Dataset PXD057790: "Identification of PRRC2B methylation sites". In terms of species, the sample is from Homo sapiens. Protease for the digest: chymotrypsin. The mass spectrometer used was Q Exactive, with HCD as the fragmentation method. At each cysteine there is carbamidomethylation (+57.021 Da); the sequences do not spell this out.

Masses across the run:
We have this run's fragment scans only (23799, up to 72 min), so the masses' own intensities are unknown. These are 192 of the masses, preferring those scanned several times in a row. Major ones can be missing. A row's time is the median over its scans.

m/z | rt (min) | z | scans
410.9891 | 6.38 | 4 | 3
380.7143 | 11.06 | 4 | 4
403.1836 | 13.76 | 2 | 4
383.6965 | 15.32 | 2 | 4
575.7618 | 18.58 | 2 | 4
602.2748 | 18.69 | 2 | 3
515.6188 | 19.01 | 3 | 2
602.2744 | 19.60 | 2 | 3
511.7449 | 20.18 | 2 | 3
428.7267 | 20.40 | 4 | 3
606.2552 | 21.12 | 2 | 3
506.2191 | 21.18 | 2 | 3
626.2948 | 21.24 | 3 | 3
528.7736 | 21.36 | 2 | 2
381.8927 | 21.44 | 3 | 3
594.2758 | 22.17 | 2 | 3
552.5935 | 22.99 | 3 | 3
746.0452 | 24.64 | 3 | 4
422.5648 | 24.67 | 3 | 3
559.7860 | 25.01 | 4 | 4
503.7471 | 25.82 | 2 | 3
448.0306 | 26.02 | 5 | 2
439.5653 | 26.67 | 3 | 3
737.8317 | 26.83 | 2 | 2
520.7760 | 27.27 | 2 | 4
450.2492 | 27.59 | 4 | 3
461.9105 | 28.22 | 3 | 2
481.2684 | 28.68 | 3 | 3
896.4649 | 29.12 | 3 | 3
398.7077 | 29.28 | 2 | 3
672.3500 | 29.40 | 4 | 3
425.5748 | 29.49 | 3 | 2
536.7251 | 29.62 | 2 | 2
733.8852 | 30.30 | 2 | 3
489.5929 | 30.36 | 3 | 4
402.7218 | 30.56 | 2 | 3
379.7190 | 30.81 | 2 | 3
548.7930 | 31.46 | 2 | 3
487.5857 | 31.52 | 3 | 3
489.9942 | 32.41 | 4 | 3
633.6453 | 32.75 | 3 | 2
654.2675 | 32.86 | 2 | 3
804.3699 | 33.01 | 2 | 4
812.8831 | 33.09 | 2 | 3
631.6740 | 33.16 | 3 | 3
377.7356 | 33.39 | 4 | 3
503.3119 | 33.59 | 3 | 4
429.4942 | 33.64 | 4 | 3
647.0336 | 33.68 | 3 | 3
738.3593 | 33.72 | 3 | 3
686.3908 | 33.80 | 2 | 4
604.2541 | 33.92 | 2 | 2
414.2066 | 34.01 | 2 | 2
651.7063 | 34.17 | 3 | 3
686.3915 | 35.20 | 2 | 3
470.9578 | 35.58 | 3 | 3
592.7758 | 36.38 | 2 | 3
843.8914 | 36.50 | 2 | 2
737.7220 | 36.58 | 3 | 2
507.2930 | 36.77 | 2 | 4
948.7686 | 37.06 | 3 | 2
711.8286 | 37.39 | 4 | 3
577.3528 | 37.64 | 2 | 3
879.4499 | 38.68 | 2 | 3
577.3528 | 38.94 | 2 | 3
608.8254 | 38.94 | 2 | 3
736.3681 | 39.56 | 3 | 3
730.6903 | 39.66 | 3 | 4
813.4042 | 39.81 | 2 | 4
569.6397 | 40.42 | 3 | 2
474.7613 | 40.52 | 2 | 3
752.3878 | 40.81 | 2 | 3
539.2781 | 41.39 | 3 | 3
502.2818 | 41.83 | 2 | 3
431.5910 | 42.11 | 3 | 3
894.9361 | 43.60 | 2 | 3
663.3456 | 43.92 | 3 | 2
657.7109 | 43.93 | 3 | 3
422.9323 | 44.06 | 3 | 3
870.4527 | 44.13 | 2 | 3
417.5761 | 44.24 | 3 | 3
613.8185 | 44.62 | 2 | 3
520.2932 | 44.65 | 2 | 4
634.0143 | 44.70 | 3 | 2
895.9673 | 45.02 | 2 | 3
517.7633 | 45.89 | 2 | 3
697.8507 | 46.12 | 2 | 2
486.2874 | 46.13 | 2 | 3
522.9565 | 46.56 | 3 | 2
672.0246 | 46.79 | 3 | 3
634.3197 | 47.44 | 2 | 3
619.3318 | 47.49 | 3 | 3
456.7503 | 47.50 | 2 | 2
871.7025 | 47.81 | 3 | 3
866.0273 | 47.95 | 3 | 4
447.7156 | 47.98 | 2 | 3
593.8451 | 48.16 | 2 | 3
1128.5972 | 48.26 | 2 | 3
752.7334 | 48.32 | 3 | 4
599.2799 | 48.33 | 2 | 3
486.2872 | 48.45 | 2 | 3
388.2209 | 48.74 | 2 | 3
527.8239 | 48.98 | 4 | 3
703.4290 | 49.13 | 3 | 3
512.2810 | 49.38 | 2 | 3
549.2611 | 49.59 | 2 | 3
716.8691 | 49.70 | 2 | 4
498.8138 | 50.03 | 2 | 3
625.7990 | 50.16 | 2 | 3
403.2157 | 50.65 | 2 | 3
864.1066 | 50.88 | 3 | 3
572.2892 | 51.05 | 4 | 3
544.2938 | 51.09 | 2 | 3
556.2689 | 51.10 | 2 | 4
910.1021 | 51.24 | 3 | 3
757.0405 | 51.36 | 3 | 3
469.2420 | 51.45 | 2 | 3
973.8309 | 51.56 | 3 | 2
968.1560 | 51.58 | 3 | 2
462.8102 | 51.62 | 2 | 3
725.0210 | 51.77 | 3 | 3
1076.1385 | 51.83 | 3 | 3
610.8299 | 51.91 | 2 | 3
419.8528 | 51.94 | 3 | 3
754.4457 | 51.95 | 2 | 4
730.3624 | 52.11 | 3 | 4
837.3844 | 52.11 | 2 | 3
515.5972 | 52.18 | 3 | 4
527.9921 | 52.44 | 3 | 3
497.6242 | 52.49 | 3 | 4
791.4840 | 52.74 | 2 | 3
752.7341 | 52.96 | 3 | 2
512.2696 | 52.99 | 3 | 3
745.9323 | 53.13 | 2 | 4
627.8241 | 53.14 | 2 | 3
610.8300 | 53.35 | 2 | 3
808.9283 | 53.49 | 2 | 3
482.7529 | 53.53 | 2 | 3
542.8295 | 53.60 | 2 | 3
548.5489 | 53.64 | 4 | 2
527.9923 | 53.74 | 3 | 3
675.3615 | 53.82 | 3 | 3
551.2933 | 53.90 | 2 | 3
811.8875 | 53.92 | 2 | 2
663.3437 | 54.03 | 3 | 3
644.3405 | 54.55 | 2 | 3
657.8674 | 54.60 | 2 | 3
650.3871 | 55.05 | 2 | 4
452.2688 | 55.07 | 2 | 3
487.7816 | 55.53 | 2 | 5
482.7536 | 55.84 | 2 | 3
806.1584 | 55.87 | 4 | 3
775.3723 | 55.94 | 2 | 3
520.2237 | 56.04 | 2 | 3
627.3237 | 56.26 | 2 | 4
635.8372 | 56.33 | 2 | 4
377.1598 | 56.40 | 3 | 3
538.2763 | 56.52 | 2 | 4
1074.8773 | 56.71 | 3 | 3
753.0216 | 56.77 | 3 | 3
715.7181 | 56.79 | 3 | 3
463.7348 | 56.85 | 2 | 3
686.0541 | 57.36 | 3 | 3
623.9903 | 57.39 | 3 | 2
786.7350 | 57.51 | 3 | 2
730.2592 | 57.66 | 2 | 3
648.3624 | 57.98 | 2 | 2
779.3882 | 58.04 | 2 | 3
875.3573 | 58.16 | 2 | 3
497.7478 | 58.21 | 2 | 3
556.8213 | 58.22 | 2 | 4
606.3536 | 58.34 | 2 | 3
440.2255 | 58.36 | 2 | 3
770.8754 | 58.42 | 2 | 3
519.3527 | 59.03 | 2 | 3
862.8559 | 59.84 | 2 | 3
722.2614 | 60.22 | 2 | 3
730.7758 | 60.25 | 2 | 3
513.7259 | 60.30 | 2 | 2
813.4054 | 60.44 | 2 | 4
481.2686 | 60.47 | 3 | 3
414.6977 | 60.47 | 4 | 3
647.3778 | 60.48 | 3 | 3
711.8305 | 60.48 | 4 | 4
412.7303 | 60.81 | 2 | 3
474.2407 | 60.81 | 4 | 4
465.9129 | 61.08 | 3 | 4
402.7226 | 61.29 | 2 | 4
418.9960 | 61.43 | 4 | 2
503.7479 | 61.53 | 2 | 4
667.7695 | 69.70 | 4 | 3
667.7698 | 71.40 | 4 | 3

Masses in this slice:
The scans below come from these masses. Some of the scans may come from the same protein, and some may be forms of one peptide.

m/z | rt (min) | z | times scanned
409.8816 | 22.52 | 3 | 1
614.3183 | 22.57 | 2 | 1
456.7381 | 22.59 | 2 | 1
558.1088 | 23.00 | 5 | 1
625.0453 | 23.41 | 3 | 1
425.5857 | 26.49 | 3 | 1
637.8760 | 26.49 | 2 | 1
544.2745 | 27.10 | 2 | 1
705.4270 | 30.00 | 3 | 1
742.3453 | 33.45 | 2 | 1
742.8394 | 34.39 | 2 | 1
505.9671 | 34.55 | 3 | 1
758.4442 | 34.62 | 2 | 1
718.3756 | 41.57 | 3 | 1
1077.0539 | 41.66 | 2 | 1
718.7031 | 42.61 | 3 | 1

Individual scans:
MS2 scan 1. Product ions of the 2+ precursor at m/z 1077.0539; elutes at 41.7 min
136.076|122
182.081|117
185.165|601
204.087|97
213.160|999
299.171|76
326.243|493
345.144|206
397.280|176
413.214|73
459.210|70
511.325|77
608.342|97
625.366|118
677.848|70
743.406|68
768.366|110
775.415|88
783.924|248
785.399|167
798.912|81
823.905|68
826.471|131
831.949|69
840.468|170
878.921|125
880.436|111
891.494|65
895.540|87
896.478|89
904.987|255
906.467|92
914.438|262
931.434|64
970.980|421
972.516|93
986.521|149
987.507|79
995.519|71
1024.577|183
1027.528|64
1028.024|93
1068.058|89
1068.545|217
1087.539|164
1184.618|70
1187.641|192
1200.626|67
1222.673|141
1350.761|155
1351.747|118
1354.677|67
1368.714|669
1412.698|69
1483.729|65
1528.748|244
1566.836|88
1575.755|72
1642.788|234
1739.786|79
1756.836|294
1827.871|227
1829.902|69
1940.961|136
Peak identities:
mz,ion
182.081,y(1)+
345.144,y(2)+
931.434,y(7)+
1087.539,y(8)+
1200.626,y(9)+
1368.714,y(11)+
1528.748,y(12)+
1642.788,y(13)+
1756.836,y(14)+
878.921,y(14)++
1827.871,y(15)+
914.438,y(15)++
1940.961,y(16)+
970.980,y(16)++
1027.528,y(17)++
213.160,b(2)+
326.243,b(3)+
397.280,b(4)+
511.325,b(5)+
625.366,b(6)+
785.399,b(7)+
1222.673,b(11)+
1350.761,b(12)+
1566.836,b(14)+
783.924,b(14)++
840.468,b(15)++
904.987,b(16)++
986.521,b(17)++
608.342,b(6)-NH3+
768.366,b(7)-NH3+
775.415,b(14)-NH3++
831.949,b(15)-NH3++
896.478,b(16)-NH3++
185.165,a(2)+
1068.058,precursor-H2O++
1068.545,precursor-NH3++
299.171,int. LAN
413.214,int. LANN
459.210,int. SEIE
136.076,immonium Y
1028.024,y(17)++ M+1
First choice: VILANNCPALRKSEIEYY
How sure: 99%
Source protein: Large ribosomal subunit protein eL30 (RPL30, P62888)

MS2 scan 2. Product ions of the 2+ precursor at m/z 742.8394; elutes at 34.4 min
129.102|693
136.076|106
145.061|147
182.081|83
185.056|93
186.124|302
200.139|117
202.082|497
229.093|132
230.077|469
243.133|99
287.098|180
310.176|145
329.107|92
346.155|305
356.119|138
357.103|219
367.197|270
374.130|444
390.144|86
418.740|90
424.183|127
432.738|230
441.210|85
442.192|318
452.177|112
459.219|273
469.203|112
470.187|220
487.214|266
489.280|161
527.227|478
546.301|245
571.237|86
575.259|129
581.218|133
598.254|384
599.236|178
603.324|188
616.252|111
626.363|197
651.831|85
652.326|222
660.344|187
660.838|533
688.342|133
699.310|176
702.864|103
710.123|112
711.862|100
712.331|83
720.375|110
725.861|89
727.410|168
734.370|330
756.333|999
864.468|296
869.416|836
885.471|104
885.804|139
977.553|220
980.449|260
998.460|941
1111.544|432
Peak identities:
mz,ion
182.081,y(1)+
310.176,y(2)+
367.197,y(3)+
527.227,y(4)+
699.310,y(6)+
756.333,y(7)+
869.416,y(8)+
998.460,y(9)+
1111.544,y(10)+
145.061,b(2)+
374.130,b(4)+
487.214,b(5)+
616.252,b(6)+
980.449,y(9)-H2O+
356.119,b(4)-H2O+
357.103,b(4)-NH3+
469.203,b(5)-H2O+
470.187,b(5)-NH3+
599.236,b(6)-NH3+
459.219,a(5)+
186.124,int. GK
202.082,int. N[+0.9840]N-CO
230.077,int. N[+0.9840]N
243.133,int. IE
287.098,int. GN[+0.9840]N
346.155,int. CGK
390.144,int. GTAC
136.076,immonium Y
First choice: SGN[+0.9840]NIELGTACGKY
How sure: 75%
Alternatives: SGNN[+0.9840]IELGTACGKY - 25%
Source protein: Large ribosomal subunit protein eL30 (RPL30, P62888)

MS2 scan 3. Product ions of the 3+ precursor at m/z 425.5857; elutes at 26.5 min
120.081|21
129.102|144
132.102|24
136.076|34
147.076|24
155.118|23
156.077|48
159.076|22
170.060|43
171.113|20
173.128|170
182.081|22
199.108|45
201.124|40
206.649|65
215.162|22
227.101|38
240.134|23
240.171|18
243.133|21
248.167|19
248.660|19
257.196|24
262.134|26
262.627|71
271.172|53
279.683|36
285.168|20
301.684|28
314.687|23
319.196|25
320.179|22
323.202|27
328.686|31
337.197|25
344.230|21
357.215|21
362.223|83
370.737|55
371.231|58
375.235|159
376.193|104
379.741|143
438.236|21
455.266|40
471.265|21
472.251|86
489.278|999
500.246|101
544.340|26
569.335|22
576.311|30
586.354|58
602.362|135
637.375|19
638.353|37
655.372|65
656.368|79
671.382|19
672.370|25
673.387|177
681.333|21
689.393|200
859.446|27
Peak identities:
mz,ion
132.102,y(1)+
375.235,y(3)+
489.278,y(4)+
602.362,y(5)+
301.684,y(5)++
689.393,y(6)+
257.196,b(2)+
129.102,b(2)++
344.230,b(3)+
586.354,b(5)+
673.387,b(6)+
337.197,b(6)++
471.265,y(4)-H2O+
472.251,y(4)-NH3+
671.382,y(6)-H2O+
672.370,y(6)-NH3+
240.171,b(2)-NH3+
285.168,b(5)-NH3++
655.372,b(6)-H2O+
328.686,b(6)-NH3++
173.128,int. SL-CO
201.124,int. SL
243.133,int. LE
First choice: KKSLESINSRL
How sure: 99%
Source protein: Large ribosomal subunit protein eL30 (RPL30, P62888)

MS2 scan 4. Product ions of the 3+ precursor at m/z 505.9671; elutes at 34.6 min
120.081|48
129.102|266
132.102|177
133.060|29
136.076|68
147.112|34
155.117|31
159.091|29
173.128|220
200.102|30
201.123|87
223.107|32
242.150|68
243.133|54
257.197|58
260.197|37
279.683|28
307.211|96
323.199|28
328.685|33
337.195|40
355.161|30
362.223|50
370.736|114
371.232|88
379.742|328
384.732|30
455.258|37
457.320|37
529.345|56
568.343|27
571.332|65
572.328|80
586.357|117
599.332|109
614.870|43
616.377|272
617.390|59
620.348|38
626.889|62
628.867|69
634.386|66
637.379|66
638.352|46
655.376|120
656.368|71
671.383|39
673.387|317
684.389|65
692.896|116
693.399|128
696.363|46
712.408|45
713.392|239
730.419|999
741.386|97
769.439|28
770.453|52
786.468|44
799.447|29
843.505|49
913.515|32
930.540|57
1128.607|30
Against scan 3, this peptide measures about 241.14 Da heavier. The peaks in common include that scan's b(2)+, b(2)++, b(5)+, b(6)+, b(6)++ and y(1)+. Moved by the same mass: that scan's y(3)+ to 616.377 (y(5)+ here), y(4)+ to 730.419 (y(6)+ here), y(5)+ to 843.505 (y(7)+ here), y(6)+ to 930.540 (y(8)+ here).
Peak identities:
mz,ion
132.102,y(1)+
529.345,y(4)+
616.377,y(5)+
730.419,y(6)+
843.505,y(7)+
930.540,y(8)+
257.197,b(2)+
129.102,b(2)++
586.357,b(5)+
673.387,b(6)+
337.195,b(6)++
786.468,b(7)+
572.328,b(10)++
628.867,b(11)++
692.896,b(12)++
242.150,y(2)-H2O+
243.133,y(2)-NH3+
712.408,y(6)-H2O+
713.392,y(6)-NH3+
913.515,y(8)-NH3+
568.343,b(5)-H2O+
655.376,b(6)-H2O+
656.368,b(6)-NH3+
328.685,b(6)-NH3++
769.439,b(7)-NH3+
384.732,b(7)-H2O++
684.389,b(12)-NH3++
173.128,int. SL-CO
201.123,int. SL
693.399,b(12)++ M+1
First choice: KKSLESINSRLQL
How sure: 99%
Source protein: Large ribosomal subunit protein eL30 (RPL30, P62888)

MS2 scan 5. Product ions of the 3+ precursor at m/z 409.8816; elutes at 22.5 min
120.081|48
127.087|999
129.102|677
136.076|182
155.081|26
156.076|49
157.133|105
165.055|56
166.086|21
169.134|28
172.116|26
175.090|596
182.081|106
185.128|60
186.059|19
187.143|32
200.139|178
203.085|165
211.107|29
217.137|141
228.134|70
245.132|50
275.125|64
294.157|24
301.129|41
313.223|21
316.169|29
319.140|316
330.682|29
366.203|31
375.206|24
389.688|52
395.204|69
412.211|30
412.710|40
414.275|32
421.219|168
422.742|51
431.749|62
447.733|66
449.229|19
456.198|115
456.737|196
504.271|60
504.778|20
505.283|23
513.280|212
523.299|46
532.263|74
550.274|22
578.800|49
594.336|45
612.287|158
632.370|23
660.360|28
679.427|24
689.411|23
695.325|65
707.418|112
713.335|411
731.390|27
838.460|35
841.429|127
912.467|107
Peak identities:
mz,ion
182.081,y(1)+
319.140,y(2)+
456.198,y(3)+
612.287,y(5)+
713.335,y(6)+
841.429,y(7)+
421.219,y(7)++
912.467,y(8)+
456.737,y(8)++
513.280,y(9)++
578.800,y(10)++
203.085,b(2)+
316.169,b(3)+
301.129,y(2)-H2O+
695.325,y(6)-H2O+
412.211,y(7)-H2O++
412.710,y(7)-NH3++
447.733,y(8)-H2O++
504.271,y(9)-H2O++
175.090,a(2)+
157.133,int. LA-CO
185.128,int. LA
200.139,int. AK
217.137,int. ML-CO
245.132,int. ML
275.125,int. HH
294.157,int. GVH
313.223,int. LAK
395.204,int. TGVH
136.076,immonium Y
First choice: AMLAKTGVHHY
How sure: 99%
Source protein: Large ribosomal subunit protein eL30 (RPL30, P62888)

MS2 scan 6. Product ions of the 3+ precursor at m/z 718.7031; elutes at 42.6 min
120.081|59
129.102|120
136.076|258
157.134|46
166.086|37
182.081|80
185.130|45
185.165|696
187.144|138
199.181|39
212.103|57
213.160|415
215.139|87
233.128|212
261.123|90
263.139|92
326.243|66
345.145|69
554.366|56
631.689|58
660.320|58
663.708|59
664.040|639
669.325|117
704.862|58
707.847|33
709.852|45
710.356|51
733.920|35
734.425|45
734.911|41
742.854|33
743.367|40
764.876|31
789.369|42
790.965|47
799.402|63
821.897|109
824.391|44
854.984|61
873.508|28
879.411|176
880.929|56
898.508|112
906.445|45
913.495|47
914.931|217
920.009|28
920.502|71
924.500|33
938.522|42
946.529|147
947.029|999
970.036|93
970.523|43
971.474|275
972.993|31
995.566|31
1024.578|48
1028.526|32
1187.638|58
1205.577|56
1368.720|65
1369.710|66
Compared with scan 1, the neutral mass is about 0.99 Da heavier. Recurring here: scan 1's b(2)+, b(3)+, y(1)+, y(2)+ and y(11)+. Shifted by that mass, divided by the ion's charge: scan 1's y(14)++ to 879.411, y(15)++ to 914.931, y(16)++ to 971.474.
Peak identities:
mz,ion
182.081,y(1)+
345.145,y(2)+
1368.720,y(11)+
764.876,y(12)++
821.897,y(13)++
879.411,y(14)++
914.931,y(15)++
971.474,y(16)++
213.160,b(2)+
326.243,b(3)+
185.165,a(2)+
136.076,immonium Y
First choice: VILAN[+0.9840]NCPALRKSEIEYY
How sure: 85%
Alternatives: VILANN[+0.9840]CPALRKSEIEYY - 5%
Source protein: Large ribosomal subunit protein eL30 (RPL30, P62888)

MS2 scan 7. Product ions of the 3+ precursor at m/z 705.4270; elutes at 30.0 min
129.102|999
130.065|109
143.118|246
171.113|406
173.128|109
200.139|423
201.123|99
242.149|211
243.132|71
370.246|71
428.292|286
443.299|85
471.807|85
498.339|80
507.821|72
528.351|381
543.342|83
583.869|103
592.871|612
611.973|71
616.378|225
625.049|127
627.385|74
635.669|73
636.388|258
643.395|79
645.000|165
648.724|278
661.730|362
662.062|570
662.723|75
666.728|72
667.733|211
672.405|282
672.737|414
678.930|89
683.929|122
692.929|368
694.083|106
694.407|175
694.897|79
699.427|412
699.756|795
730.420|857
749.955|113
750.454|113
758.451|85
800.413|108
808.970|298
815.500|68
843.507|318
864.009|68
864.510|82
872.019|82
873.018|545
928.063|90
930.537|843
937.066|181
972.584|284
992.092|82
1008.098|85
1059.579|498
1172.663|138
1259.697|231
Compared with scan 4, this peptide measures about 598.38 Da heavier. Shared peaks include scan 4's y(5)+, y(6)+, y(7)+ and y(8)+. Shifted by that mass, divided by the ion's charge: scan 4's b(2)++ to 428.292 (b(8)++ here), b(6)++ to 636.388 (b(12)++ here), b(11)++ to 928.063 (b(17)++ here), b(12)++ to 992.092 (b(18)++ here).
Peak identities:
mz,ion
616.378,y(5)+
730.420,y(6)+
843.507,y(7)+
930.537,y(8)+
1059.579,y(9)+
1172.663,y(10)+
1259.697,y(11)+
758.451,y(13)++
808.970,y(14)++
873.018,y(15)++
937.066,y(16)++
625.049,y(16)+++
972.584,y(17)++
648.724,y(17)+++
1008.098,y(18)++
672.405,y(18)+++
171.113,b(2)+
242.149,b(3)+
370.246,b(4)+
498.339,b(5)+
428.292,b(8)++
471.807,b(9)++
528.351,b(10)++
592.871,b(11)++
636.388,b(12)++
692.929,b(13)++
749.955,b(14)++
928.063,b(17)++
992.092,b(18)++
243.132,y(2)-NH3+
864.009,y(15)-H2O++
864.510,y(15)-NH3++
583.869,b(11)-H2O++
627.385,b(12)-H2O++
683.929,b(13)-H2O++
143.118,a(2)+
699.427,precursor-H2O+++
699.756,precursor-NH3+++
173.128,int. SL-CO
200.139,int. AK
201.123,int. SL
672.737,y(18)+++ M+1
750.454,b(14)++ M+1
First choice: VAAKKTKKSLESINSRLQL
How sure: 99%
Source protein: Large ribosomal subunit protein eL30 (RPL30, P62888)

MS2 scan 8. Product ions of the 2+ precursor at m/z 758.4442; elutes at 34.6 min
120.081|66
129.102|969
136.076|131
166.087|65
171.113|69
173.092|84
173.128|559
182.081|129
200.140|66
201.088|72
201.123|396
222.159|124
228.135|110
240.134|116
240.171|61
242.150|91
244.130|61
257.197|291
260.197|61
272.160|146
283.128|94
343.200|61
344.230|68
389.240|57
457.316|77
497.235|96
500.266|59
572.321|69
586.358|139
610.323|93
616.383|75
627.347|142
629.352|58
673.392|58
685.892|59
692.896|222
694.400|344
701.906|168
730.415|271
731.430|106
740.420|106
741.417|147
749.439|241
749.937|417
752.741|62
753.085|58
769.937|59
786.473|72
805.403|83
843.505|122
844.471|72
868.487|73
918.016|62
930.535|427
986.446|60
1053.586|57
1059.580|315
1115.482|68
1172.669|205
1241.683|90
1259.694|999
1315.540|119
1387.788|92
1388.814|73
Same neutral mass as scan 4, in a different charge state and at about the same time. Recurring here: scan 4's b(6)+, b(7)+, b(10)++, b(12)++, y(5)+, y(6)+, y(7)+ and y(8)+.
Peak identities:
mz,ion
616.383,y(5)+
730.415,y(6)+
843.505,y(7)+
930.535,y(8)+
1059.580,y(9)+
1172.669,y(10)+
1259.694,y(11)+
1387.788,y(12)+
694.400,y(12)++
257.197,b(2)+
344.230,b(3)+
457.316,b(4)+
586.358,b(5)+
673.392,b(6)+
786.473,b(7)+
572.321,b(10)++
692.896,b(12)++
242.150,y(2)-H2O+
1241.683,y(11)-H2O+
685.892,y(12)-NH3++
240.171,b(2)-NH3+
749.439,precursor-H2O++
749.937,precursor-NH3++
173.128,int. SL-CO
200.140,int. IN-CO
201.123,int. SL
228.135,int. IN
First choice: KKSLESINSRLQL
How sure: 99%
Source protein: Large ribosomal subunit protein eL30 (RPL30, P62888)

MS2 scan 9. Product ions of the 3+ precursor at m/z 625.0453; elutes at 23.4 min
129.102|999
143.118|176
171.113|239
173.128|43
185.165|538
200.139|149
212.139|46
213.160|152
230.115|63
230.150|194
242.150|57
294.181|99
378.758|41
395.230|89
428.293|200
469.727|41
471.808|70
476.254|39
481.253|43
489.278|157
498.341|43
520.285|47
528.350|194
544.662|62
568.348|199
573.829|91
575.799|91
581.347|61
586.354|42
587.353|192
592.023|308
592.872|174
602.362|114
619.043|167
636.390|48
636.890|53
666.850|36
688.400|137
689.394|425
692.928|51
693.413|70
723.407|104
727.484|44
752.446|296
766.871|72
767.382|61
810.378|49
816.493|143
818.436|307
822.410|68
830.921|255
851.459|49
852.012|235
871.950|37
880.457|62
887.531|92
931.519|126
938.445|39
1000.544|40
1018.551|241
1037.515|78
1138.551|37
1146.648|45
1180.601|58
Against scan 7, the neutral mass is about 241.15 Da lighter. Recurring here: that scan's b(3)+, b(5)+, b(8)++, b(9)++, b(10)++, b(11)++, b(12)++ and b(13)++. Shifted by that mass: scan 7's y(6)+ to 489.278 (y(4)+ here), y(7)+ to 602.362 (y(5)+ here), y(8)+ to 689.394 (y(6)+ here), y(9)+ to 818.436 (y(7)+ here), y(10)+ to 931.519 (y(8)+ here).
Peak identities:
mz,ion
489.278,y(4)+
602.362,y(5)+
689.394,y(6)+
818.436,y(7)+
931.519,y(8)+
1018.551,y(9)+
1146.648,y(10)+
573.829,y(10)++
688.400,y(12)++
752.446,y(13)++
816.493,y(14)++
544.662,y(14)+++
852.012,y(15)++
568.348,y(15)+++
887.531,y(16)++
592.023,y(16)+++
171.113,b(2)+
242.150,b(3)+
498.341,b(5)+
727.484,b(7)+
428.293,b(8)++
471.808,b(9)++
528.350,b(10)++
592.872,b(11)++
636.390,b(12)++
692.928,b(13)++
1000.544,y(9)-H2O+
143.118,a(2)+
619.043,precursor-H2O+++
200.139,int. AK
212.139,int. KT-H2O
230.150,int. KT
636.890,b(12)++ M+1
First choice: VAAKKTKKSLESINSRL
How sure: 99%
Source protein: Large ribosomal subunit protein eL30 (RPL30, P62888)
Probably co-isolated: IVKSQHSGNAQVTQTKF (3+, m/z 625.00): b(2)+ 213.160, y(2)+ 294.181, y(3)+ 395.230, y(6)+ 723.407, y(7)+ 851.459, y(11)+ 1180.601

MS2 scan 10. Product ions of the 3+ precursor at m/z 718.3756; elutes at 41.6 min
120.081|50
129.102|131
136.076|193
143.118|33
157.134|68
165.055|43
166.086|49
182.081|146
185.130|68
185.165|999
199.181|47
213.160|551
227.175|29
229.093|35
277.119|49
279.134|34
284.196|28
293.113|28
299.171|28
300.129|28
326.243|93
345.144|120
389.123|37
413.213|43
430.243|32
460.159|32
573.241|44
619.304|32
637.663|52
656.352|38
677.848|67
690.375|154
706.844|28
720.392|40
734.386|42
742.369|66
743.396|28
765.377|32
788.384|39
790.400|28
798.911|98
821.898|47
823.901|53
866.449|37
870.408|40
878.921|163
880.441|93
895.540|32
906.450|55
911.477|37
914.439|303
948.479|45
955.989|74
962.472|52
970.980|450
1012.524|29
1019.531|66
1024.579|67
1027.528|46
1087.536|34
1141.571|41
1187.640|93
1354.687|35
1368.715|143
Same neutral mass as scan 1, in a different charge state and at about the same time. Shared peaks include that scan's y(1)+, y(2)+, y(8)+, y(11)+, y(14)++, y(15)++, y(16)++ and y(17)++.
Peak identities:
mz,ion
182.081,y(1)+
345.144,y(2)+
1087.536,y(8)+
1368.715,y(11)+
821.898,y(13)++
878.921,y(14)++
914.439,y(15)++
970.980,y(16)++
1027.528,y(17)++
213.160,b(2)+
326.243,b(3)+
870.408,y(14)-NH3++
962.472,y(16)-NH3++
185.165,a(2)+
157.134,int. LA-CO
185.130,int. LA
199.181,int. IL-CO
227.175,int. IL
229.093,int. NN
293.113,int. EY
299.171,int. LAN
300.129,int. ANN
389.123,int. NNC
413.213,int. LANN
460.159,int. ANNC
136.076,immonium Y
First choice: VILANNCPALRKSEIEYY
How sure: 99%
Source protein: Large ribosomal subunit protein eL30 (RPL30, P62888)

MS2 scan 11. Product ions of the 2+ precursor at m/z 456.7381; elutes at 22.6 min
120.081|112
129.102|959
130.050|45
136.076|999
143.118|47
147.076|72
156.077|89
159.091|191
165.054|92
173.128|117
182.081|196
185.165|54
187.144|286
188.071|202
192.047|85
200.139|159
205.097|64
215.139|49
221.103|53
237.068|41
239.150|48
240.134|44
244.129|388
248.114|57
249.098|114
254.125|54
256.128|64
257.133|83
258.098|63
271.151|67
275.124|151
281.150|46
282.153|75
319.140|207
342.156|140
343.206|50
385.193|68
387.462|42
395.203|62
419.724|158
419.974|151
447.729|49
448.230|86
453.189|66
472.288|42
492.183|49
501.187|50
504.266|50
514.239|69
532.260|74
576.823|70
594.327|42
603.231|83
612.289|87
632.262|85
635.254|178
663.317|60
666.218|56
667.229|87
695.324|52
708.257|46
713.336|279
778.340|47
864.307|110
Compared with scan 5, the neutral mass is about 315.16 Da lighter. Recurring here: scan 5's y(1)+, y(2)+, y(5)+ and y(6)+.
Peak identities:
mz,ion
182.081,y(1)+
319.140,y(2)+
612.289,y(5)+
713.336,y(6)+
200.139,b(2)+
695.324,y(6)-H2O+
447.729,precursor-H2O++
395.203,int. TGVH
136.076,immonium Y
First choice: AKTGVHHY
How sure: 75%
Alternatives: something unlisted - 25%
Source protein: Large ribosomal subunit protein eL30 (RPL30, P62888), if the peptide is right

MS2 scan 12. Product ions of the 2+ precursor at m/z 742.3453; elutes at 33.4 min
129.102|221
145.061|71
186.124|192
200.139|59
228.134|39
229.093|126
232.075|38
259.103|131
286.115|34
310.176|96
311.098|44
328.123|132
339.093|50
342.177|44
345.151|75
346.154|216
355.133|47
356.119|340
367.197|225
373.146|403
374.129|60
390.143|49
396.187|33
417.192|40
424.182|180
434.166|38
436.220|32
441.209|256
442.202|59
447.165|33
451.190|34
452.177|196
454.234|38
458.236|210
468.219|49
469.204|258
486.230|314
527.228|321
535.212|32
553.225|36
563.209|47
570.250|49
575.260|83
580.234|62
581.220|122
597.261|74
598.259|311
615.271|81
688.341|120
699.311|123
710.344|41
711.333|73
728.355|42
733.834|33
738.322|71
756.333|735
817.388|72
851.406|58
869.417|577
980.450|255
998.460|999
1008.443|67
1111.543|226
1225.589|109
Peak identities:
mz,ion
310.176,y(2)+
367.197,y(3)+
527.228,y(4)+
598.259,y(5)+
699.311,y(6)+
756.333,y(7)+
869.417,y(8)+
998.460,y(9)+
1111.543,y(10)+
1225.589,y(11)+
145.061,b(2)+
259.103,b(3)+
373.146,b(4)+
486.230,b(5)+
615.271,b(6)+
728.355,b(7)+
738.322,y(7)-H2O+
851.406,y(8)-H2O+
980.450,y(9)-H2O+
355.133,b(4)-H2O+
356.119,b(4)-NH3+
468.219,b(5)-H2O+
469.204,b(5)-NH3+
597.261,b(6)-H2O+
710.344,b(7)-H2O+
711.333,b(7)-NH3+
345.151,a(4)+
458.236,a(5)+
733.834,precursor-NH3++
186.124,int. GK
200.139,int. NI-CO
228.134,int. NI
229.093,int. NN
232.075,int. AC
286.115,int. GNN
342.177,int. NNI
346.154,int. CGK
390.143,int. GTAC
417.192,int. ACGK
First choice: SGNNIELGTACGKY
How sure: 99%
Source protein: Large ribosomal subunit protein eL30 (RPL30, P62888)

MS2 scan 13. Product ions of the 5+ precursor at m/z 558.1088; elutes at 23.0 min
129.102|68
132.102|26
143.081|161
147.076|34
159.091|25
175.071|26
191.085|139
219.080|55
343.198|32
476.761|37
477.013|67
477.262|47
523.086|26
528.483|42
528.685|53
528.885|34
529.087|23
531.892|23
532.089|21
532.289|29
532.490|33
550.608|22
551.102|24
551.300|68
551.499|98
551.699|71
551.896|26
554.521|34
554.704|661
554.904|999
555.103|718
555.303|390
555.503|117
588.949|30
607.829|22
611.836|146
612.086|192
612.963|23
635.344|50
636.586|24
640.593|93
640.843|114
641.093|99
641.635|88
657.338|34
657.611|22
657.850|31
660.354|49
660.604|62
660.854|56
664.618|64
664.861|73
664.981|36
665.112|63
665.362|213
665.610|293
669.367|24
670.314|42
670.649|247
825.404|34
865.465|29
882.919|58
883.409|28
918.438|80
Peak identities: nothing assigned
First choice: unidentified

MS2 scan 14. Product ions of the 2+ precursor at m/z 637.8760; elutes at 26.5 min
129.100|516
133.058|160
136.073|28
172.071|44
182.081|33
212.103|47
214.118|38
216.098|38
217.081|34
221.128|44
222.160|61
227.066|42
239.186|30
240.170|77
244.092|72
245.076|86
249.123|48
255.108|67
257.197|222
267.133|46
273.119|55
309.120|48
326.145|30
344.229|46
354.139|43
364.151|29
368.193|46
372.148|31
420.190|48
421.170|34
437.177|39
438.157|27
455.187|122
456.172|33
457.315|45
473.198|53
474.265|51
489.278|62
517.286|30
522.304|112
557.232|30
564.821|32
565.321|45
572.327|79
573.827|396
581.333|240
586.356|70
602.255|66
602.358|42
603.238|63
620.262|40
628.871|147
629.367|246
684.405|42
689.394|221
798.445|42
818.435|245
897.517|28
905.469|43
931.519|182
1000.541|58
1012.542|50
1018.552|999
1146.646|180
Same neutral mass as scan 3, at another charge and at about the same time. Recurring here: that scan's b(2)+, b(3)+, b(5)+, y(4)+, y(5)+ and y(6)+.
Peak identities:
mz,ion
489.278,y(4)+
602.358,y(5)+
689.394,y(6)+
818.435,y(7)+
931.519,y(8)+
1018.552,y(9)+
1146.646,y(10)+
573.827,y(10)++
257.197,b(2)+
344.229,b(3)+
457.315,b(4)+
586.356,b(5)+
572.327,b(10)++
1000.541,y(9)-H2O+
564.821,y(10)-H2O++
239.186,b(2)-H2O+
240.170,b(2)-NH3+
628.871,precursor-H2O++
629.367,precursor-NH3++
217.081,int. ES
565.321,y(10)-H2O++ M+1
First choice: KKSLESINSRL
How sure: 99%
Source protein: Large ribosomal subunit protein eL30 (RPL30, P62888)

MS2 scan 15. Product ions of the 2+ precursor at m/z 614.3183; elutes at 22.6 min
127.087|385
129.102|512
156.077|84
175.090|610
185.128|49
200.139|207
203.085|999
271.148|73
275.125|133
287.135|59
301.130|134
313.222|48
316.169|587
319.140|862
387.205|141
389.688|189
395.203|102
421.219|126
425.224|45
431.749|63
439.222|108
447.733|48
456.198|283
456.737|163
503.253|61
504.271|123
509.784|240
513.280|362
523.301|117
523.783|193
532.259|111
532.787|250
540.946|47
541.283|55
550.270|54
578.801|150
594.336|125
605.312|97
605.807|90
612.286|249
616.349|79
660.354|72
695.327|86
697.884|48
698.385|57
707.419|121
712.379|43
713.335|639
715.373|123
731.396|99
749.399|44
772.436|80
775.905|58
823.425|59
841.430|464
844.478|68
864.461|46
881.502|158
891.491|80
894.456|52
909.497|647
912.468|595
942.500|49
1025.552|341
Same neutral mass as scan 5, in a different charge state and at about the same time. The peaks in common include that scan's y(5)+, y(6)+, y(7)+, y(7)++, y(8)+, y(8)++, y(9)++ and y(10)++.
Peak identities:
mz,ion
319.140,y(2)+
456.198,y(3)+
612.286,y(5)+
713.335,y(6)+
841.430,y(7)+
421.219,y(7)++
912.468,y(8)+
456.737,y(8)++
1025.552,y(9)+
513.280,y(9)++
578.801,y(10)++
203.085,b(2)+
316.169,b(3)+
387.205,b(4)+
616.349,b(6)+
772.436,b(8)+
909.497,b(9)+
523.783,b(10)++
301.130,y(2)-H2O+
695.327,y(6)-H2O+
823.425,y(7)-H2O+
894.456,y(8)-H2O+
447.733,y(8)-H2O++
504.271,y(9)-H2O++
891.491,b(9)-H2O+
175.090,a(2)+
881.502,a(9)+
605.312,precursor-H2O++
605.807,precursor-NH3++
185.128,int. LA
200.139,int. AK
275.125,int. HH
313.222,int. LAK
395.203,int. TGVH
First choice: AMLAKTGVHHY
How sure: 99%
Source protein: Large ribosomal subunit protein eL30 (RPL30, P62888)

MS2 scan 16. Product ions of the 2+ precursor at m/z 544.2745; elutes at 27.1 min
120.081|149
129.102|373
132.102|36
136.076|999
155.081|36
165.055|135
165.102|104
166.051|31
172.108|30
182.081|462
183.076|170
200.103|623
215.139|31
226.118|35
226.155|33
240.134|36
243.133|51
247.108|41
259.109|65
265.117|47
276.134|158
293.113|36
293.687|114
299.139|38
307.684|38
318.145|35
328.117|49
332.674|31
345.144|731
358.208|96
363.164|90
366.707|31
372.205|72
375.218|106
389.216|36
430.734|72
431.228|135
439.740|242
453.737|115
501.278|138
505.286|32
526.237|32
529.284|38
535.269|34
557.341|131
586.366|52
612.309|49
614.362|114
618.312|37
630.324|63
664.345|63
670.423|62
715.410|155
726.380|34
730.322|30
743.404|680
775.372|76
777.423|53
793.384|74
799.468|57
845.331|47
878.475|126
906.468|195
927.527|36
Against scan 1, the neutral mass is about 1065.56 Da lighter. The peaks in common include scan 1's y(1)+ and y(2)+. Moved by the same mass, divided by the ion's charge: that scan's b(14)+ to 501.278 (b(4)+ here), b(15)++ to 307.684 (b(5)++ here), b(16)++ to 372.205 (b(6)++ here), b(17)++ to 453.737 (b(7)++ here).
Peak identities:
mz,ion
182.081,y(1)+
345.144,y(2)+
501.278,b(4)+
614.362,b(5)+
307.684,b(5)++
743.404,b(6)+
372.205,b(6)++
906.468,b(7)+
453.737,b(7)++
726.380,b(6)-NH3+
586.366,a(5)+
715.410,a(6)+
878.475,a(7)+
535.269,precursor-H2O++
215.139,int. EI-CO
243.133,int. EI
265.117,int. EY-CO
293.113,int. EY
136.076,immonium Y
First choice: RKSEIEYY
How sure: 95%
Source protein: Large ribosomal subunit protein eL30 (RPL30, P62888)

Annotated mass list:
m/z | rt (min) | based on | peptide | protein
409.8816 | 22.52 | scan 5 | AMLAKTGVHHY | RPL30
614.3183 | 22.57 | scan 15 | AMLAKTGVHHY | RPL30
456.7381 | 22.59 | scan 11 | AKTGVHHY (uncertain) | RPL30, if the peptide is right
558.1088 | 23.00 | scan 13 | unassigned | -
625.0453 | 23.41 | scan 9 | VAAKKTKKSLESINSRL | RPL30
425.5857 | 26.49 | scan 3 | KKSLESINSRL | RPL30
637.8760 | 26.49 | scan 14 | KKSLESINSRL | RPL30
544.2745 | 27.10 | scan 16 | RKSEIEYY | RPL30
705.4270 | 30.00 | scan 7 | VAAKKTKKSLESINSRLQL | RPL30
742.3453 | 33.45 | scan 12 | SGNNIELGTACGKY | RPL30
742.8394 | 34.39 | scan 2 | SGN[+0.9840]NIELGTACGKY (site uncertain) | RPL30
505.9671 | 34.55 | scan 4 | KKSLESINSRLQL | RPL30
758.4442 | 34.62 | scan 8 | KKSLESINSRLQL | RPL30
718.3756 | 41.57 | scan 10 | VILANNCPALRKSEIEYY | RPL30
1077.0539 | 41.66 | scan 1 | VILANNCPALRKSEIEYY | RPL30
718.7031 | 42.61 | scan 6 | VILAN[+0.9840]NCPALRKSEIEYY (site uncertain) | RPL30

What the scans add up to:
- Scans 1, 2, 3, 4, 5, 6, 7, 8, 9, 10, 12, 14, 15 and 16: 8 peptides of Large ribosomal subunit protein eL30 (RPL30, P62888). These scans cover residues 2-20 and 46-88 of its 115 residues. Scan 11 may belong here too.